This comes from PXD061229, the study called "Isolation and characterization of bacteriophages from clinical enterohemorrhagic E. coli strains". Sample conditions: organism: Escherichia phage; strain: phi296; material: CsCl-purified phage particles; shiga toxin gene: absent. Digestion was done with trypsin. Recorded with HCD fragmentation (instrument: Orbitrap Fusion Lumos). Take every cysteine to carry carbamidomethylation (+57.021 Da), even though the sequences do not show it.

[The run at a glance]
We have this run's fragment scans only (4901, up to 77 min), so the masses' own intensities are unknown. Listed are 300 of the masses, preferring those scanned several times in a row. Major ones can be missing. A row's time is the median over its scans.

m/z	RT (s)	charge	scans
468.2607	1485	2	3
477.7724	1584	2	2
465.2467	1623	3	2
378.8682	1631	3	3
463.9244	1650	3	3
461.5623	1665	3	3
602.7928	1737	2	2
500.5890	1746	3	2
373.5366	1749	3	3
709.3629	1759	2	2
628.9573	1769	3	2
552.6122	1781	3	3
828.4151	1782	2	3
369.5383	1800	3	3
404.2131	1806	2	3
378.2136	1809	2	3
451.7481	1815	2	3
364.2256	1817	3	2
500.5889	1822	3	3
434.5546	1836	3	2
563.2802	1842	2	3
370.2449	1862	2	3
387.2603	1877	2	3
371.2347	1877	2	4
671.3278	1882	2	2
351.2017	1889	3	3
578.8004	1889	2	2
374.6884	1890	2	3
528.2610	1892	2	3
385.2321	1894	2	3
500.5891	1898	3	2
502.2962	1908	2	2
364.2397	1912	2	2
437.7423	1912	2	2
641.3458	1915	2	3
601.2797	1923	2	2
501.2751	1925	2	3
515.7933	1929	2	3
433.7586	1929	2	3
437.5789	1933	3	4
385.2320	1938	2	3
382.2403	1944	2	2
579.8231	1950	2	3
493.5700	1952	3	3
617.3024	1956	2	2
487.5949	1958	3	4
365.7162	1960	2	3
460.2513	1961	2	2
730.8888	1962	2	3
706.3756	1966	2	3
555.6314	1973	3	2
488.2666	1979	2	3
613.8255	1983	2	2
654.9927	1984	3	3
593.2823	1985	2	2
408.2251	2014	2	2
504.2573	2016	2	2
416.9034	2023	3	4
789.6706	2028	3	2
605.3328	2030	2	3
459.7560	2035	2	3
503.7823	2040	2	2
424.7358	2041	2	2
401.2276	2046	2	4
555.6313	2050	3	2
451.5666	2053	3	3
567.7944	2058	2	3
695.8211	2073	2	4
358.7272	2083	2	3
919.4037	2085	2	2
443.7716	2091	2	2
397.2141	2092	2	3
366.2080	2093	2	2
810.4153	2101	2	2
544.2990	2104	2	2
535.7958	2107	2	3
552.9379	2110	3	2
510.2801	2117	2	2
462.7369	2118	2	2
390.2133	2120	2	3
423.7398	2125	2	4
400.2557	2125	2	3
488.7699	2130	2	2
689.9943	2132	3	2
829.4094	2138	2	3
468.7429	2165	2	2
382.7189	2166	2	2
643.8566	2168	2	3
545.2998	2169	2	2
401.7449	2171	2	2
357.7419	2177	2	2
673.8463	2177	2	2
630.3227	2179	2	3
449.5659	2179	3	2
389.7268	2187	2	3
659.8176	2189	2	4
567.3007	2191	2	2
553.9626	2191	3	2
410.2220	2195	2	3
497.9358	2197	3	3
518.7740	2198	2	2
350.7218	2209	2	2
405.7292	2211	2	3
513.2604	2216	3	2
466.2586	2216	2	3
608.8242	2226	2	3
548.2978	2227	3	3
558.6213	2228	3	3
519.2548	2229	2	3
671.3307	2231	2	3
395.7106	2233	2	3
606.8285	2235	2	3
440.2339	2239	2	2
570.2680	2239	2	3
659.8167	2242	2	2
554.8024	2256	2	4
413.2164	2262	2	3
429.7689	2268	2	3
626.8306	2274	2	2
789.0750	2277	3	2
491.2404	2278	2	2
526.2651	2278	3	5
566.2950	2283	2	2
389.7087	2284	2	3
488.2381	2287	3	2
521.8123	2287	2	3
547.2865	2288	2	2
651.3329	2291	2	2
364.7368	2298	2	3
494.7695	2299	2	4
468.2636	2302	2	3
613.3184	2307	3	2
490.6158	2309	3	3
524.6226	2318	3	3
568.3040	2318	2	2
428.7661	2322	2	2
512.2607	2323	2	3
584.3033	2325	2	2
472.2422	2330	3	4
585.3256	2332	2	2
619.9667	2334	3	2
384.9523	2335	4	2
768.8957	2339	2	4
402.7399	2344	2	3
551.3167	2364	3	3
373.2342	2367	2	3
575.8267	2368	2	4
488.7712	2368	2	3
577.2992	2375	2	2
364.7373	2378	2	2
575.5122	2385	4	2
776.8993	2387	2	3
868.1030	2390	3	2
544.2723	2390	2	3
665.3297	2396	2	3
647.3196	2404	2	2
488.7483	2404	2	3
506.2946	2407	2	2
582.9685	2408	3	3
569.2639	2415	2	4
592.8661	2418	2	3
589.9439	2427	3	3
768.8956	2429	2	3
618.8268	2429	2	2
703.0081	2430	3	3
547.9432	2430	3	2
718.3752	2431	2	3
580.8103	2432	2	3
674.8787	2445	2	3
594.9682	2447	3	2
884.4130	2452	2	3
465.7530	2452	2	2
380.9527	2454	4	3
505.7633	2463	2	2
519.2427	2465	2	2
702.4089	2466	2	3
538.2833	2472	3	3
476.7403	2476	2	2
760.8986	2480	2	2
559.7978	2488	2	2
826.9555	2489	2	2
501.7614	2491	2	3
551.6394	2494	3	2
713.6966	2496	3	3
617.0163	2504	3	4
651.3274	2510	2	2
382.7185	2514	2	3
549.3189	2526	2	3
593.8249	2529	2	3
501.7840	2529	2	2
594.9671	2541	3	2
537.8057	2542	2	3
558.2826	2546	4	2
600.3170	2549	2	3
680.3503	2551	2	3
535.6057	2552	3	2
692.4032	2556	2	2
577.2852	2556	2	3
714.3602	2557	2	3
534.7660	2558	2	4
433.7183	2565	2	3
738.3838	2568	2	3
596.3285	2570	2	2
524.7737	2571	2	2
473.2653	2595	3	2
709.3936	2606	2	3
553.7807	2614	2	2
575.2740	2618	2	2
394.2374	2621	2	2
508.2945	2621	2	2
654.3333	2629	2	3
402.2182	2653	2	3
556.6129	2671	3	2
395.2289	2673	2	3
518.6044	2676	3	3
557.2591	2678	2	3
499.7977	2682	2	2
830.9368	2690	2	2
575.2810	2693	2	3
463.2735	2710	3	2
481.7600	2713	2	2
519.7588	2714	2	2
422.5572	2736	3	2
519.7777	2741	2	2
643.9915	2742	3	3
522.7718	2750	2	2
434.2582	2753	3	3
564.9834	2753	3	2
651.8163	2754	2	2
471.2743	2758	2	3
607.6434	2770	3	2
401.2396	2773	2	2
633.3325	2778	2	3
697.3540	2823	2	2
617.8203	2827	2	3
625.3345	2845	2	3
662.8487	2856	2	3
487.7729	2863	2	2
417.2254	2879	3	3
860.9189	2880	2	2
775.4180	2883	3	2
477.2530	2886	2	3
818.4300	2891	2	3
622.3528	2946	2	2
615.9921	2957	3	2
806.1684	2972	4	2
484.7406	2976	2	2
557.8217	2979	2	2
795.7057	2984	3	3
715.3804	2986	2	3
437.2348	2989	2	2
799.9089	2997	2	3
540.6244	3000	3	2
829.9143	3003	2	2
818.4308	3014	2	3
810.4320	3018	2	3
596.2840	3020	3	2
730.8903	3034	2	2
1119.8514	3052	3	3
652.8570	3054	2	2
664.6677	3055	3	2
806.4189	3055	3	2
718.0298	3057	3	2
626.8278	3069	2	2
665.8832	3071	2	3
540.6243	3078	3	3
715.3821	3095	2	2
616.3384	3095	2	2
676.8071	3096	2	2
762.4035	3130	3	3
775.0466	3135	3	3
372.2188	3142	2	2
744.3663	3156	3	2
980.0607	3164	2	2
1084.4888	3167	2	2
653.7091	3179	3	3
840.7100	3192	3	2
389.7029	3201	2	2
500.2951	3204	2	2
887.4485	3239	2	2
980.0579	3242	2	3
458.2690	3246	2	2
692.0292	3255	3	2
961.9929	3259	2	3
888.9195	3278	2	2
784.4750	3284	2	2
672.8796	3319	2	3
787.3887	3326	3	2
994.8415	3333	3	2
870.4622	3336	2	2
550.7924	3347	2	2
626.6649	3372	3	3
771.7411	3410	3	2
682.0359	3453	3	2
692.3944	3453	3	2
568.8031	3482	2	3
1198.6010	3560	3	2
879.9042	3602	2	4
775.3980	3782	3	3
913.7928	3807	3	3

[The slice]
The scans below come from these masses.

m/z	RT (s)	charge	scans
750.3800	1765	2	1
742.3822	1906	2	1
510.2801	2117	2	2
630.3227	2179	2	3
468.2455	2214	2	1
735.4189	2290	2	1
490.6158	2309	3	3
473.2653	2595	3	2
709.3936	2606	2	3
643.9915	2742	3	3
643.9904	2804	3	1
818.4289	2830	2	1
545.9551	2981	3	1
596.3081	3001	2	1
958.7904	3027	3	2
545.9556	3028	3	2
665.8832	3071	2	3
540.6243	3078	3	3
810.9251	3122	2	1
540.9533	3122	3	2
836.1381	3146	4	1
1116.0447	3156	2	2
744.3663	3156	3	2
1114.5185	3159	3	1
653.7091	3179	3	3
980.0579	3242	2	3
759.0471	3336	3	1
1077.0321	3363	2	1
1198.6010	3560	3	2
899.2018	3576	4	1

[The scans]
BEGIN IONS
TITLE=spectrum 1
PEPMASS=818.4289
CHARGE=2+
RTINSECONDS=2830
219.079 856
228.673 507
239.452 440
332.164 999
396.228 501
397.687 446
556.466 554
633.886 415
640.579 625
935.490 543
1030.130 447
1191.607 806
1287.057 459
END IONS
Peptide call: AM[+15.9949]LLGAQALANAYGQK
Confidence: very likely, 90%
Fragment assignments:
y9	935.490
y12	1191.607
b2	219.079
b3	332.164

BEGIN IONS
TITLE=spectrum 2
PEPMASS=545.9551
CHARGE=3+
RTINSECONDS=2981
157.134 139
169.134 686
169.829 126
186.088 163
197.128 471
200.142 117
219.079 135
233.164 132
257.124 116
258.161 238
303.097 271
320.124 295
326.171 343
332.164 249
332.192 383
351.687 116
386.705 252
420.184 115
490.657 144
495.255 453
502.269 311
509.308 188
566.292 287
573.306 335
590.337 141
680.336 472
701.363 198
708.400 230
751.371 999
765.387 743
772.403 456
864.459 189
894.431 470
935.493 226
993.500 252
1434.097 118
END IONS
Same neutral mass as scan 1, in a different charge state, but 3 min later. Shared peaks include scan 1's b2, b3 and y9.
Peptide call: AM[+15.9949]LLGAQALANAYGQK
Confidence: near certain, 99%
Fragment assignments:
y3	332.192
y4	495.255
y5	566.292
y6	680.336
y7	751.371
y8	864.459
y9	935.493
b2	219.079
b3	332.164
b5	502.269
b6	573.306
b7	701.363
b8	772.403
b6-CH4SO	509.308
b8-CH4SO	708.400
int AN	186.088
int GAQ	257.124
int ANAY	420.184

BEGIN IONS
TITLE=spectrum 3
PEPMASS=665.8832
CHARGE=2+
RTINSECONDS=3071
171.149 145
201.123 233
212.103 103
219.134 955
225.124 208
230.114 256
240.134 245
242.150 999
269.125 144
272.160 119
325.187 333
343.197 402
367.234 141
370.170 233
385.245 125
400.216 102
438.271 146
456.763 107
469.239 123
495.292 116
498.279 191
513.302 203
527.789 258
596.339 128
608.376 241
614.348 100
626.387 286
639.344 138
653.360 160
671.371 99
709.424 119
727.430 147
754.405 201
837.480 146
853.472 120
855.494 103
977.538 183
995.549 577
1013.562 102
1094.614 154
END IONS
Peptide call: LQTLGLTQGTVVT
Confidence: near certain, 99%
Fragment assignments:
y2	219.134
b2	242.150
b3	343.197
b5	513.302
b6	626.387
b7	727.430
b8	855.494
b10	1013.562
y2-H2O	201.123
b2-NH3	225.124
b3-H2O	325.187
b4-H2O	438.271
b5-H2O	495.292
b6-H2O	608.376
b7-H2O	709.424
b8-H2O	837.480
b10-H2O	995.549
b11-H2O	1094.614
int QT-H2O	212.103
int QT	230.114
int TLG	272.160
int TLGL	385.245
int QTLG	400.216

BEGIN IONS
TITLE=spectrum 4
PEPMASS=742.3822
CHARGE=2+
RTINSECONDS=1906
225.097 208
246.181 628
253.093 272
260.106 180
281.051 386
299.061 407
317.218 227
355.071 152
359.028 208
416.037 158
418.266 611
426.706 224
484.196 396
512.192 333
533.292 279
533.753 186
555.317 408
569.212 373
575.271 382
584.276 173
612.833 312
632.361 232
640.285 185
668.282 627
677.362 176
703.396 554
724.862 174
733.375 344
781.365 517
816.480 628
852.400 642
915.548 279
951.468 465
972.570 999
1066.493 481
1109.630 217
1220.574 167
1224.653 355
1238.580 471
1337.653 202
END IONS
Peptide call: MQDHGVIAVDTAVK
Confidence: near certain, 99%
Fragment assignments:
y2	246.181
y3	317.218
y4	418.266
y5	533.292
y6	632.361
y7	703.396
y8	816.480
y9	915.548
y10	972.570
y11	1109.630
y11²⁺	555.317
y12	1224.653
y12²⁺	612.833
b2	260.106
b4	512.192
b5	569.212
b6	668.282
b7	781.365
b8	852.400
b8²⁺	426.706
b9	951.468
b10	1066.493
b10²⁺	533.753
b11²⁺	584.276
b12	1238.580
b13	1337.653
b11-H2O²⁺	575.271
b12-H2O	1220.574
a4	484.196
a6	640.285
p-H2O²⁺	733.375
int DH-CO	225.097
int DH	253.093

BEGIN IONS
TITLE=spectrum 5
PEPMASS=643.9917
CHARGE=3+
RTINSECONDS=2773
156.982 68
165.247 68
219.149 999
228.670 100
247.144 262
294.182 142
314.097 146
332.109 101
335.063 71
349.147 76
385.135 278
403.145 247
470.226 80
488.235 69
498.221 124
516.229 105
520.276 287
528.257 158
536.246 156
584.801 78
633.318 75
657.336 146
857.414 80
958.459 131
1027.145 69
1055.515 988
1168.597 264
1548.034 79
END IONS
Peptide call: FVADDTILPTAEHPEFK
Confidence: near certain, 99%
Fragment assignments:
y2	294.182
y4	520.276
y5	657.336
y7	857.414
y8	958.459
y9	1055.515
y9²⁺	528.257
y10	1168.597
y10²⁺	584.801
b2	247.144
a2	219.149
int DDT-H2O	314.097
int DDT	332.109
int ADDT	403.145
int PTAEH	536.246

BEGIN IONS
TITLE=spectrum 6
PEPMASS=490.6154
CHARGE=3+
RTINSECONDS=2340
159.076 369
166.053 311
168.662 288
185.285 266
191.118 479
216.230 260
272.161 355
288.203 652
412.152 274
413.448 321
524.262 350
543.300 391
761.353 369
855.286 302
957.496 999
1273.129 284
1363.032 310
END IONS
Peptide call: TGLLKPTELNDIR
Confidence: very likely, 90%
Fragment assignments:
y2	288.203
y8	957.496
y9²⁺	543.300
b2	159.076
b3	272.161

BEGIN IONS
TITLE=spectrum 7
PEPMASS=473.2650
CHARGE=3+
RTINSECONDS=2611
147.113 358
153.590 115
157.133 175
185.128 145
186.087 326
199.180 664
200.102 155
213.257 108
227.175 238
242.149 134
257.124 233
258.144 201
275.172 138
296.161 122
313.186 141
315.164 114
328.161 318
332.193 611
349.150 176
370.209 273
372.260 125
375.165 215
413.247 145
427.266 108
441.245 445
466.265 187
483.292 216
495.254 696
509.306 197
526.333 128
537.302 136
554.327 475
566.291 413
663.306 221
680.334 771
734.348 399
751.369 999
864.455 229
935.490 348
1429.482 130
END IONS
Against scan 2, this peptide measures about 218.07 Da lighter. Recurring here: that scan's y3, y4, y5, y6, y7, y8 and y9. Shifted by that mass: that scan's b7 to 483.292 (b5 here), b8 to 554.327 (b6 here).
Peptide call: LLGAQALANAYGQK
Confidence: near certain, 99%
Fragment assignments:
y1	147.113
y2	275.172
y3	332.193
y4	495.254
y5	566.291
y6	680.334
y7	751.369
y8	864.455
y9	935.490
b2	227.175
b5	483.292
b6	554.327
y2-NH3	258.144
y3-NH3	315.164
y6-NH3	663.306
y7-NH3	734.348
b5-NH3	466.265
b6-NH3	537.302
a2	199.180
a6	526.333
int AL-CO	157.133
int AL	185.128
int AN	186.087
int AQ	200.102
int LGA	242.149
int GAQ	257.124
int QAL	313.186
int GAQA	328.161
int NAY	349.150
int LGAQ	370.209

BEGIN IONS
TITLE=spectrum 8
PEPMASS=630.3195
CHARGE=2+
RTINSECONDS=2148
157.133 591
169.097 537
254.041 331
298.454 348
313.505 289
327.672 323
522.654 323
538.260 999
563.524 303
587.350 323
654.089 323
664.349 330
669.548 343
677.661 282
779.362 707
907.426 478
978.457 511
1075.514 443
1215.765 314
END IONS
Peptide call: AIPAQDEVNFR
Confidence: very likely, 90%
Fragment assignments:
y5	664.349
y6	779.362
y7	907.426
y8	978.457
y9	1075.514
y9²⁺	538.260
a2	157.133
int PA	169.097

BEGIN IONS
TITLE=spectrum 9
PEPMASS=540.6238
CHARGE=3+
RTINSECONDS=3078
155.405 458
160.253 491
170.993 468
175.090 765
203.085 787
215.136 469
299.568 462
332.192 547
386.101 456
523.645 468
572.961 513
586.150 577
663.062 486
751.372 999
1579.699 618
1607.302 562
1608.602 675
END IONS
Compared with scan 2, this peptide measures about 15.99 Da lighter. The peaks in common include scan 2's y3 and y7. Moved by the same mass: scan 2's b2 to 203.085.
Peptide call: AMLLGAQALANAYGQK
Confidence: toss-up, 60%
Fragment assignments:
y3	332.192
y7	751.372
b2	203.085
a2	175.090

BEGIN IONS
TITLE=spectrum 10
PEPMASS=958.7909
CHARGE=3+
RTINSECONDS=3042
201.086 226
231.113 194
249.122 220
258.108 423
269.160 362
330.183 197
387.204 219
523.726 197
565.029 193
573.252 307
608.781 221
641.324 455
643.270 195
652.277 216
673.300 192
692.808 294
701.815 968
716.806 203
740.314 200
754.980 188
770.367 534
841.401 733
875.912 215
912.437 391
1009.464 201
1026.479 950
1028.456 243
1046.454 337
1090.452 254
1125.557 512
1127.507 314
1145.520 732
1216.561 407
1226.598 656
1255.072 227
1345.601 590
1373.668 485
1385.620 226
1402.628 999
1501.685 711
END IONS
Peptide call: VYTGTHGNESVAEGVFTVNAAEADSVIH
Confidence: near certain, 99%
Fragment assignments:
y2	269.160
y6	641.324
y7	770.367
y8	841.401
y9	912.437
y10	1026.479
y11	1125.557
y12	1226.598
y13	1373.668
b10	1046.454
b10²⁺	523.726
b11	1145.520
b12	1216.561
b12²⁺	608.781
b13	1345.601
b13²⁺	673.300
b14	1402.628
b14²⁺	701.815
b15	1501.685
y10-NH3	1009.464
b10-H2O	1028.456
b11-H2O	1127.507
b14-H2O²⁺	692.808
int AE	201.086
int FT-H2O	231.113
int FT	249.122
int AEG	258.108

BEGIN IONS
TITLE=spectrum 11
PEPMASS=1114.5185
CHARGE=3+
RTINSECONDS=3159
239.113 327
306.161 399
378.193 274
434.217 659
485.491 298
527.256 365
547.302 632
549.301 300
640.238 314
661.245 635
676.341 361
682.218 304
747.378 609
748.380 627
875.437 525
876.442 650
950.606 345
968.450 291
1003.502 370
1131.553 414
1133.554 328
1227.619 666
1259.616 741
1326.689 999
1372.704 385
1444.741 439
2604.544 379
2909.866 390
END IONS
Peptide call: SPDEMTPEEQEVAAQQQALQQQQAELQMR
Confidence: very likely, 90%
Fragment assignments:
y2	306.161
y3	434.217
y4	547.302
y5	676.341
y6	747.378
y7	875.437
y8	1003.502
y9	1131.553
y10	1259.616
y11	1372.704
b6	661.245

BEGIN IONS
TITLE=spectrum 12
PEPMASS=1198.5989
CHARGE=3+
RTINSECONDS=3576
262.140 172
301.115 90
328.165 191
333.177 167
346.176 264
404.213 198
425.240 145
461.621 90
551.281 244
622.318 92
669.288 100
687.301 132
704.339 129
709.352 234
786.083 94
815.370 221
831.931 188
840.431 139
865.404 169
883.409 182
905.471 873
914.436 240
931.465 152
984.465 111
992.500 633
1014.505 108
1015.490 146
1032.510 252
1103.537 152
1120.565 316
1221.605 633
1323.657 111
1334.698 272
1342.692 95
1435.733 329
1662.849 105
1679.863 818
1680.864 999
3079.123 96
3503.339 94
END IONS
Peptide call: FAGNNSLQVTPVIDGQDGTPFTLTQSPVSAFAADK
Confidence: very likely, 90%
Fragment assignments:
y2	262.140
y3	333.177
y4	404.213
y5	551.281
y6	622.318
y7	709.352
y9	905.471
y10	992.500
y11	1120.565
y12	1221.605
y13	1334.698
y14	1435.733
y16	1679.863
y16²⁺	840.431
b7	704.339
b9	931.465
b10	1032.510
y7-H2O²⁺	346.176
y11-NH3	1103.537
y16-NH3	1662.849
y16-NH3²⁺	831.931
y26-NH3²⁺	1323.657
b7-NH3	687.301
b8-NH3	815.370
b9-NH3	914.436
b10-H2O	1014.505
b10-NH3	1015.490
int DGQ	301.115
int PVID	425.240
y16 isotope	1680.864

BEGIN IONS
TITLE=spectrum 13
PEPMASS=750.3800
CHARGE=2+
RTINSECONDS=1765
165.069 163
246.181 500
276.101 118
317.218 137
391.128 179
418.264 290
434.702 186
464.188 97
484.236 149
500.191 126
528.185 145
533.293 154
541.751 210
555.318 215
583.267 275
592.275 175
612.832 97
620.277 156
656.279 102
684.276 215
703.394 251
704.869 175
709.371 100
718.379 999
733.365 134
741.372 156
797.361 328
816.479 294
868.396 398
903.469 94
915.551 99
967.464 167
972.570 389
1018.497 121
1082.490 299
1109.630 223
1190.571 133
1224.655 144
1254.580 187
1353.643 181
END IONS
Compared with scan 4, this peptide measures about 16.00 Da heavier. Shared peaks include scan 4's y7, y8, y9, y10, y11, y11²⁺, y12 and y12²⁺. Moved by the same mass: scan 4's b2 to 276.101, b4 to 528.185, b6 to 684.276, b7 to 797.361, b8 to 868.396.
Peptide call: M[+15.9949]QDHGVIAVDTAVK
Confidence: near certain, 99%
Fragment assignments:
y2	246.181
y3	317.218
y4	418.264
y5	533.293
y7	703.394
y8	816.479
y9	915.551
y10	972.570
y11	1109.630
y11²⁺	555.318
y12	1224.655
y12²⁺	612.832
b2	276.101
b3	391.128
b4	528.185
b6	684.276
b7	797.361
b8	868.396
b8²⁺	434.702
b9	967.464
b9²⁺	484.236
b10	1082.490
b10²⁺	541.751
b11²⁺	592.275
b12	1254.580
b13	1353.643
b4-CH4SO	464.188
b6-CH4SO	620.277
b7-CH4SO	733.365
b9-CH4SO	903.469
b10-CH4SO	1018.497
b11-H2O²⁺	583.267
b12-CH4SO	1190.571
a4	500.191
a6	656.279
p-CH4SO²⁺	718.379
p-H2O²⁺	741.372

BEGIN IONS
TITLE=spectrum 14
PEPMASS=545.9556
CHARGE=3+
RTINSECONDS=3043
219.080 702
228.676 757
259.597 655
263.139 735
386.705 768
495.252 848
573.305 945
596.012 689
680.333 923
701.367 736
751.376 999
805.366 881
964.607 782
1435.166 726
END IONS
Same precursor as scan 2. The peaks in common include scan 2's b2, b6, b7, y4, y6 and y7.
Peptide call: AM[+15.9949]LLGAQALANAYGQK
Confidence: very likely, 90%
Fragment assignments:
y4	495.252
y6	680.333
y7	751.376
b2	219.080
b6	573.305
b7	701.367

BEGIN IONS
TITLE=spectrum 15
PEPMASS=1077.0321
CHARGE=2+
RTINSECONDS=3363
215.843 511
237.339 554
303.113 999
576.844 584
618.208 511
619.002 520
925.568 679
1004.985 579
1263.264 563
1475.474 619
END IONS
Peptide call: ACAYYDGDQLAPEVIQVLK
Confidence: toss-up, 60%
Fragment assignments:
y8	925.568
b3	303.113

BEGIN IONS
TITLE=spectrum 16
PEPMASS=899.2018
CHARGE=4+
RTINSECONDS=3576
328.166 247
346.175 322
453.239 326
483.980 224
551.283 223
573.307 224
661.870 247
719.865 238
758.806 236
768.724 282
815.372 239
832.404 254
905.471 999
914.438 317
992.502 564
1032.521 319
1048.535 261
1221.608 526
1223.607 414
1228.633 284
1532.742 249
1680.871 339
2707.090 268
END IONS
Same neutral mass as scan 12, at another charge and at about the same time. Recurring here: scan 12's b10, y5, y9, y10 and y12.
Peptide call: FAGNNSLQVTPVIDGQDGTPFTLTQSPVSAFAADK
Confidence: toss-up, 60%
Fragment assignments:
y5	551.283
y9	905.471
y9²⁺	453.239
y10	992.502
y12	1221.608
b10	1032.521
b12	1228.633
y7-H2O²⁺	346.175
b8-NH3	815.372
b9-NH3	914.438

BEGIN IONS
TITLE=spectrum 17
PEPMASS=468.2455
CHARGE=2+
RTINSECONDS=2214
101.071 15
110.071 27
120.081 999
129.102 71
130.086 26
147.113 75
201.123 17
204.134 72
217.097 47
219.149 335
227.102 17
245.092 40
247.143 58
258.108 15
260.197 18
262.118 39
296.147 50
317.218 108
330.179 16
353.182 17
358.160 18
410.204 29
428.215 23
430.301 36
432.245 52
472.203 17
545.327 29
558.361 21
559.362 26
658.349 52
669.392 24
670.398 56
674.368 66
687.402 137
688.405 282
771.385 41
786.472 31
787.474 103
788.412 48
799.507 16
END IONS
Peptide call: FNELDLGK
Confidence: near certain, 99%
Fragment assignments:
y1	147.113
y2	204.134
y3	317.218
y4	432.245
y5	545.327
y6	674.368
y7	788.412
b2	262.118
y1-H2O	129.102
y1-NH3	130.086
y7-NH3	771.385
b2-NH3	245.092
int ELD	358.160
int NELD	472.203
immonium F	120.081

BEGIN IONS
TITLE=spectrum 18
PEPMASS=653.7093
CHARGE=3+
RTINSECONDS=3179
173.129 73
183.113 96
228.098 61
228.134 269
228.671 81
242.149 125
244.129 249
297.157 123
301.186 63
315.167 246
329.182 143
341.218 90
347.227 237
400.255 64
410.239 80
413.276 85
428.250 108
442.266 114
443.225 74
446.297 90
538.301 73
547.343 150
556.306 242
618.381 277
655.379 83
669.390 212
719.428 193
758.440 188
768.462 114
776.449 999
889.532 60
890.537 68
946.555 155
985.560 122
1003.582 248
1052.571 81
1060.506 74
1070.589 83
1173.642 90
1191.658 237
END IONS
Peptide call: INSLQLVSTGGLGTATVSIK
Confidence: near certain, 99%
Fragment assignments:
y3	347.227
y4	446.297
y5	547.343
y6	618.381
y7	719.428
y8	776.449
y9	889.532
y10	946.555
y11	1003.582
y13	1191.658
b2	228.134
b3	315.167
b4	428.250
b5	556.306
b6	669.390
b7	768.462
b11	1070.589
y8-H2O	758.440
y11-H2O	985.560
y13-H2O	1173.642
b3-H2O	297.157
b4-H2O	410.239
b5-H2O	538.301
b11-H2O	1052.571
a4	400.255
int LQ	242.149
int SLQ	329.182
int QLV	341.218
int SLQL	442.266
int NSLQ	443.225
y9 isotope	890.537

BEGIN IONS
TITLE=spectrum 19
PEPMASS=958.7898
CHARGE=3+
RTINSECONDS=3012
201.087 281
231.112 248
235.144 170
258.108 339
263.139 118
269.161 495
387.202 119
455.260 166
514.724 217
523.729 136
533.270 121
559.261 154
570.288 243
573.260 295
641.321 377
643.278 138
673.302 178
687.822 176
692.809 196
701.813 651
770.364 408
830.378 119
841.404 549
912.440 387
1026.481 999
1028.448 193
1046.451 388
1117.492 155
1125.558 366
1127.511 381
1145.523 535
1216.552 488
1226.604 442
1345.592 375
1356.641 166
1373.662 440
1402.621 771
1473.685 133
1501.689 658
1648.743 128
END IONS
Same precursor as scan 10. Shared peaks include scan 10's y6, y7, y8, y9, y10, y11, y12 and y13.
Peptide call: VYTGTHGNESVAEGVFTVNAAEADSVIH
Confidence: near certain, 99%
Fragment assignments:
y2	269.161
y4	455.260
y5	570.288
y6	641.321
y7	770.364
y8	841.404
y9	912.440
y10	1026.481
y11	1125.558
y12	1226.604
y13	1373.662
b2	263.139
b8	830.378
b10	1046.451
b10²⁺	523.729
b11	1145.523
b11²⁺	573.260
b12	1216.552
b13	1345.592
b13²⁺	673.302
b14	1402.621
b14²⁺	701.813
b15	1501.689
b16	1648.743
y13-NH3	1356.641
b10-H2O	1028.448
b10-H2O²⁺	514.724
b11-H2O	1127.511
b14-H2O²⁺	692.809
a2	235.144
a15	1473.685
int AE	201.087
int AEG	258.108

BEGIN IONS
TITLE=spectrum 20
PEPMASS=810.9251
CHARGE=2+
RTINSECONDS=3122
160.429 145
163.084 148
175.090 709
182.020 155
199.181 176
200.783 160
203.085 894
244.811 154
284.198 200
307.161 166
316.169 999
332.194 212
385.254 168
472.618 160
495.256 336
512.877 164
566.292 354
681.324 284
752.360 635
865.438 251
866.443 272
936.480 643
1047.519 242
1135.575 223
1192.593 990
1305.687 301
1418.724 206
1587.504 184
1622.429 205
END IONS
Relative to scan 2, the neutral mass is about 15.01 Da lighter. The peaks in common include scan 2's y3, y4 and y5.
Peptide call: AMLLGAQALAN[+0.9840]AYGQK
Confidence: near certain, 99%
Fragment assignments:
y3	332.194
y4	495.256
y5	566.292
y6	681.324
y7	752.360
y8	865.438
y9	936.480
y11	1135.575
y12	1192.593
y13	1305.687
b2	203.085
b3	316.169
y10-NH3	1047.519
a2	175.090
int LLG	284.198
y8 isotope	866.443

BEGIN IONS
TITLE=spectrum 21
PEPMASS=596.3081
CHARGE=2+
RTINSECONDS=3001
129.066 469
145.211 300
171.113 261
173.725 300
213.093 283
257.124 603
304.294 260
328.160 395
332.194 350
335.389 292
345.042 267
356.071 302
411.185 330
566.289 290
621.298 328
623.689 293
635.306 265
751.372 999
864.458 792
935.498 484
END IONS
Relative to scan 7, the neutral mass is about 226.17 Da lighter. Recurring here: that scan's y3, y5, y7, y8 and y9. Shifted by that mass: scan 7's b5 to 257.124 (b3 here), b6 to 328.160 (b4 here).
Peptide call: GAQALANAYGQK
Confidence: near certain, 99%
Fragment assignments:
y3	332.194
y5	566.289
y7	751.372
y8	864.458
y9	935.498
b2	129.066
b3	257.124
b4	328.160

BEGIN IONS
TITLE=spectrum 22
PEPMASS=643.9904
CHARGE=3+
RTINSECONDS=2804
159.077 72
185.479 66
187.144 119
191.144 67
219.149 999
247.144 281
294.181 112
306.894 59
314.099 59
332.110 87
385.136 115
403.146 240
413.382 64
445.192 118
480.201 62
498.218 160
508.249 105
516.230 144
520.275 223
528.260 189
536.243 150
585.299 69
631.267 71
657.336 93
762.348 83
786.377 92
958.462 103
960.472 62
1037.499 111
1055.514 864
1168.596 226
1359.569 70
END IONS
Same precursor as scan 5. Recurring here: that scan's b2, y2, y4, y5, y8, y9, y9²⁺ and y10.
Peptide call: FVADDTILPTAEHPEFK
Confidence: near certain, 99%
Fragment assignments:
y2	294.181
y4	520.275
y5	657.336
y6	786.377
y8	958.462
y9	1055.514
y9²⁺	528.260
y10	1168.596
b2	247.144
y9-H2O	1037.499
b6-H2O	631.267
a2	219.149
int DDT-H2O	314.099
int DDT	332.110
int ADDT	403.146
int DDTI	445.192
int PTAEH	536.243

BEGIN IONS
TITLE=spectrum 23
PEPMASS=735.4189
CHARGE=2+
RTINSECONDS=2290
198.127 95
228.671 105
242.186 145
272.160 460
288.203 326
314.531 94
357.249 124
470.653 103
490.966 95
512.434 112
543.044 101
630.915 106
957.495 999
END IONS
Same neutral mass as scan 6, at another charge. Shared peaks include that scan's b3, y2 and y8.
Peptide call: TGLLKPTELNDIR
Confidence: very likely, 90%
Fragment assignments:
y2	288.203
y8	957.495
b3	272.160
int LK	242.186

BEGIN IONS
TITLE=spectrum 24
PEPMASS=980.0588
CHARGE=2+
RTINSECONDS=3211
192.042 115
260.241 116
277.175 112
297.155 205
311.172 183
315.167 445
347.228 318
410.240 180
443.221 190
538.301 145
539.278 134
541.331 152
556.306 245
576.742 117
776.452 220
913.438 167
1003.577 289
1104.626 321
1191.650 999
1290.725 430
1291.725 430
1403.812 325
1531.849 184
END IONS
The same neutral mass as scan 18, at another charge. Shared peaks include scan 18's b3, b5, y3, y8, y11 and y13.
Peptide call: INSLQLVSTGGLGTATVSIK
Confidence: very likely, 90%
Fragment assignments:
y3	347.228
y8	776.452
y11	1003.577
y12	1104.626
y13	1191.650
y14	1290.725
y15	1403.812
b3	315.167
b5	556.306
b3-H2O	297.155
b4-H2O	410.240
b5-H2O	538.301
b5-NH3	539.278
y14 isotope	1291.725

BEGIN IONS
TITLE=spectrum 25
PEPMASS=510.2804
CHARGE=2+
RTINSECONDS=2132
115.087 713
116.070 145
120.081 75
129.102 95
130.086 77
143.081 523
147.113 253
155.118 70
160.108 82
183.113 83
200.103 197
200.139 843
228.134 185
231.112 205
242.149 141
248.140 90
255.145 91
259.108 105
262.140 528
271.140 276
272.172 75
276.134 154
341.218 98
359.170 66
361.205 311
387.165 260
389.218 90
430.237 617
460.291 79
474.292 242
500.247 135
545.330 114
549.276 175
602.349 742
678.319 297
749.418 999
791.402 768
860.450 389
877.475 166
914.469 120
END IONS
Peptide call: AAQFGALVDK
Confidence: near certain, 99%
Fragment assignments:
y1	147.113
y2	262.140
y3	361.205
y4	474.292
y5	545.330
y6	602.349
y7	749.418
y8	877.475
b2	143.081
b3	271.140
y1-H2O	129.102
y1-NH3	130.086
y8-NH3	860.450
y8-H2O²⁺	430.237
a2	115.087
int AQ	200.103
int GAL	242.149
int QF-CO	248.140
int QF	276.134
int GALV	341.218
int FGAL	389.218
immonium F	120.081

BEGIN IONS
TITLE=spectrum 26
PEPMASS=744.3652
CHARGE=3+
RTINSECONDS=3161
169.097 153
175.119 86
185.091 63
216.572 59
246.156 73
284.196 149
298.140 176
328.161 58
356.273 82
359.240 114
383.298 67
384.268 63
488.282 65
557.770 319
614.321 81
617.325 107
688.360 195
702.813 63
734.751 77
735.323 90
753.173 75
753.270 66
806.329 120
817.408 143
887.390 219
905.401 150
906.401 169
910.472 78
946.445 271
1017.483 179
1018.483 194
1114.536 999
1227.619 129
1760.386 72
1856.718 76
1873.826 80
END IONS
Peptide call: ETYGPGSNVVLPAEEAEELAR
Confidence: near certain, 99%
Fragment assignments:
y1	175.119
y2	246.156
y3	359.240
y4	488.282
y5	617.325
y6	688.360
y7	817.408
y8	946.445
y9	1017.483
y10	1114.536
y10²⁺	557.770
y11	1227.619
y11²⁺	614.321
b8	806.329
b9	905.401
y18-H2O²⁺	910.472
b9-H2O	887.390
int PA	169.097
int PAE	298.140
b9 isotope	906.401
y9 isotope	1018.483

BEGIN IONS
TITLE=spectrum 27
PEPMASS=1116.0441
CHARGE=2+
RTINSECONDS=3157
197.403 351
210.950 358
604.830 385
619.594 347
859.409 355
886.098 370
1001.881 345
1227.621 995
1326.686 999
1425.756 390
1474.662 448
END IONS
Peptide call: ETYGPGSNVVLPAEEAEELAR
Confidence: toss-up, 60%
Fragment assignments:
y11	1227.621
y12	1326.686
y13	1425.756

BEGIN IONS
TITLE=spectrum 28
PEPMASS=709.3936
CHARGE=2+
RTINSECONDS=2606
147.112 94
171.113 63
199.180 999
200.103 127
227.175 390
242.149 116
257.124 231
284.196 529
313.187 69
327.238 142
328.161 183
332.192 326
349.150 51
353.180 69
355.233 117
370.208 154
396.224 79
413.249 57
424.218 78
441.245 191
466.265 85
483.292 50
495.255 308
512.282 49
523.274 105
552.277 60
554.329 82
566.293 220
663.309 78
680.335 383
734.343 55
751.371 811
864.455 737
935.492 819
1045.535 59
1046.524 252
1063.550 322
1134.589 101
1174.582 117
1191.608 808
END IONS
The same neutral mass as scan 7, in a different charge state and at about the same time. Shared peaks include scan 7's y1, y3, y4, y5, y6, y7, y8 and y9.
Peptide call: LLGAQALANAYGQK
Confidence: near certain, 99%
Fragment assignments:
y1	147.112
y3	332.192
y4	495.255
y5	566.293
y6	680.335
y7	751.371
y8	864.455
y9	935.492
y10	1063.550
y11	1134.589
y12	1191.608
b2	227.175
b3	284.196
b4	355.233
b5	483.292
b6	554.329
y6-NH3	663.309
y7-NH3	734.343
y8-NH3²⁺	424.218
y10-NH3	1046.524
y12-NH3	1174.582
b5-NH3	466.265
a2	199.180
a4	327.238
int LG	171.113
int AQ	200.103
int LGA	242.149
int GAQ	257.124
int QAL	313.187
int GAQA	328.161
int NAY	349.150
int LGAQ	370.208

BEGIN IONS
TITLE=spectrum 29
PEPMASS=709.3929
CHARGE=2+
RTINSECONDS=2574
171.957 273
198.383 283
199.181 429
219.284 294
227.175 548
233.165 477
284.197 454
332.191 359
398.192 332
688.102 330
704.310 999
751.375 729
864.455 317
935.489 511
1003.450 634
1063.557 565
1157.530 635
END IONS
Same precursor as scan 28. Recurring here: that scan's b2, b3, y3, y7, y8, y9 and y10.
Peptide call: LLGAQALANAYGQK
Confidence: near certain, 99%
Fragment assignments:
y3	332.191
y7	751.375
y8	864.455
y9	935.489
y10	1063.557
b2	227.175
b3	284.197
a2	199.181

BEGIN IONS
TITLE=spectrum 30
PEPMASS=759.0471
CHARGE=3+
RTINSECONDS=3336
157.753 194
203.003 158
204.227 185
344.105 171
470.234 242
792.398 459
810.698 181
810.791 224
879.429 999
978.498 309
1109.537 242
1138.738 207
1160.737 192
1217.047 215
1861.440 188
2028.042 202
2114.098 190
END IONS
Peptide call: LPAATGQNWQVMVSGFGQVER
Confidence: toss-up, 60%
Fragment assignments:
y7	792.398
y8	879.429
y9	978.498
y10	1109.537

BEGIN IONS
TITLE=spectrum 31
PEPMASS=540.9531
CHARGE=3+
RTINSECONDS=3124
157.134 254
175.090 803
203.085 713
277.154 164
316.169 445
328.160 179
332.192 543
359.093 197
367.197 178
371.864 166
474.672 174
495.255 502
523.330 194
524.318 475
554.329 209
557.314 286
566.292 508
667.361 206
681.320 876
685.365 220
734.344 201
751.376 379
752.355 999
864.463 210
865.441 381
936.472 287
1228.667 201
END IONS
Same neutral mass as scan 20, at another charge and at about the same time. Shared peaks include scan 20's b3, y3, y4, y5, y6, y7, y8 and y9.
Peptide call: AMLLGAQALAN[+0.9840]AYGQK
Confidence: near certain, 99%
Fragment assignments:
y3	332.192
y4	495.255
y5	566.292
y6	681.320
y7	752.355
y8	865.441
y9	936.472
b2	203.085
b3	316.169
b6	557.314
b7	685.365
b7-H2O	667.361
a2	175.090
int GAQA	328.160

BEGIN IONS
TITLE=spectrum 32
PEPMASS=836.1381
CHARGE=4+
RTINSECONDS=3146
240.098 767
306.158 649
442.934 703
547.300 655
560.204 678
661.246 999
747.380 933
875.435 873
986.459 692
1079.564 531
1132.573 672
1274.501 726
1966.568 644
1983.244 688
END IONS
Same neutral mass as scan 11, in a different charge state and at about the same time. The peaks in common include that scan's b6, y2, y4, y6 and y7.
Peptide call: SPDEMTPEEQEVAAQQQALQQQQAELQMR
Confidence: toss-up, 60%
Fragment assignments:
y2	306.158
y4	547.300
y6	747.380
y7	875.435
b5	560.204
b6	661.246
y8-NH3	986.459

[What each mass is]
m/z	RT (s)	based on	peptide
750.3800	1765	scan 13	M[+15.9949]QDHGVIAVDTAVK
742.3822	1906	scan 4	MQDHGVIAVDTAVK
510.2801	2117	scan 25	AAQFGALVDK
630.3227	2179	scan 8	AIPAQDEVNFR
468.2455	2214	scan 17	FNELDLGK
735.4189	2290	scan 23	TGLLKPTELNDIR
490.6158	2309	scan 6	TGLLKPTELNDIR
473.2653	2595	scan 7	LLGAQALANAYGQK
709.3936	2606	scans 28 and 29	LLGAQALANAYGQK
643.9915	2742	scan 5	FVADDTILPTAEHPEFK
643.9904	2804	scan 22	FVADDTILPTAEHPEFK
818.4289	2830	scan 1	AM[+15.9949]LLGAQALANAYGQK
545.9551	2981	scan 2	AM[+15.9949]LLGAQALANAYGQK
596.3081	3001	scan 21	GAQALANAYGQK
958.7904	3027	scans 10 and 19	VYTGTHGNESVAEGVFTVNAAEADSVIH
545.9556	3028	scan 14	AM[+15.9949]LLGAQALANAYGQK
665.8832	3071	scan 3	LQTLGLTQGTVVT
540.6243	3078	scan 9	AMLLGAQALANAYGQK (uncertain)
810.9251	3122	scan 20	AMLLGAQALAN[+0.9840]AYGQK
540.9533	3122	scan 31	AMLLGAQALAN[+0.9840]AYGQK
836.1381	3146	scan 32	SPDEMTPEEQEVAAQQQALQQQQAELQMR (uncertain)
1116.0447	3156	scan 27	ETYGPGSNVVLPAEEAEELAR (uncertain)
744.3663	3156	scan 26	ETYGPGSNVVLPAEEAEELAR
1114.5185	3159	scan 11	SPDEMTPEEQEVAAQQQALQQQQAELQMR
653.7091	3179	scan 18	INSLQLVSTGGLGTATVSIK
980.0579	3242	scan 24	INSLQLVSTGGLGTATVSIK
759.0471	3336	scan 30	LPAATGQNWQVMVSGFGQVER (uncertain)
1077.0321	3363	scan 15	ACAYYDGDQLAPEVIQVLK (uncertain)
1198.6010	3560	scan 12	FAGNNSLQVTPVIDGQDGTPFTLTQSPVSAFAADK
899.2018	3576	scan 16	FAGNNSLQVTPVIDGQDGTPFTLTQSPVSAFAADK (uncertain)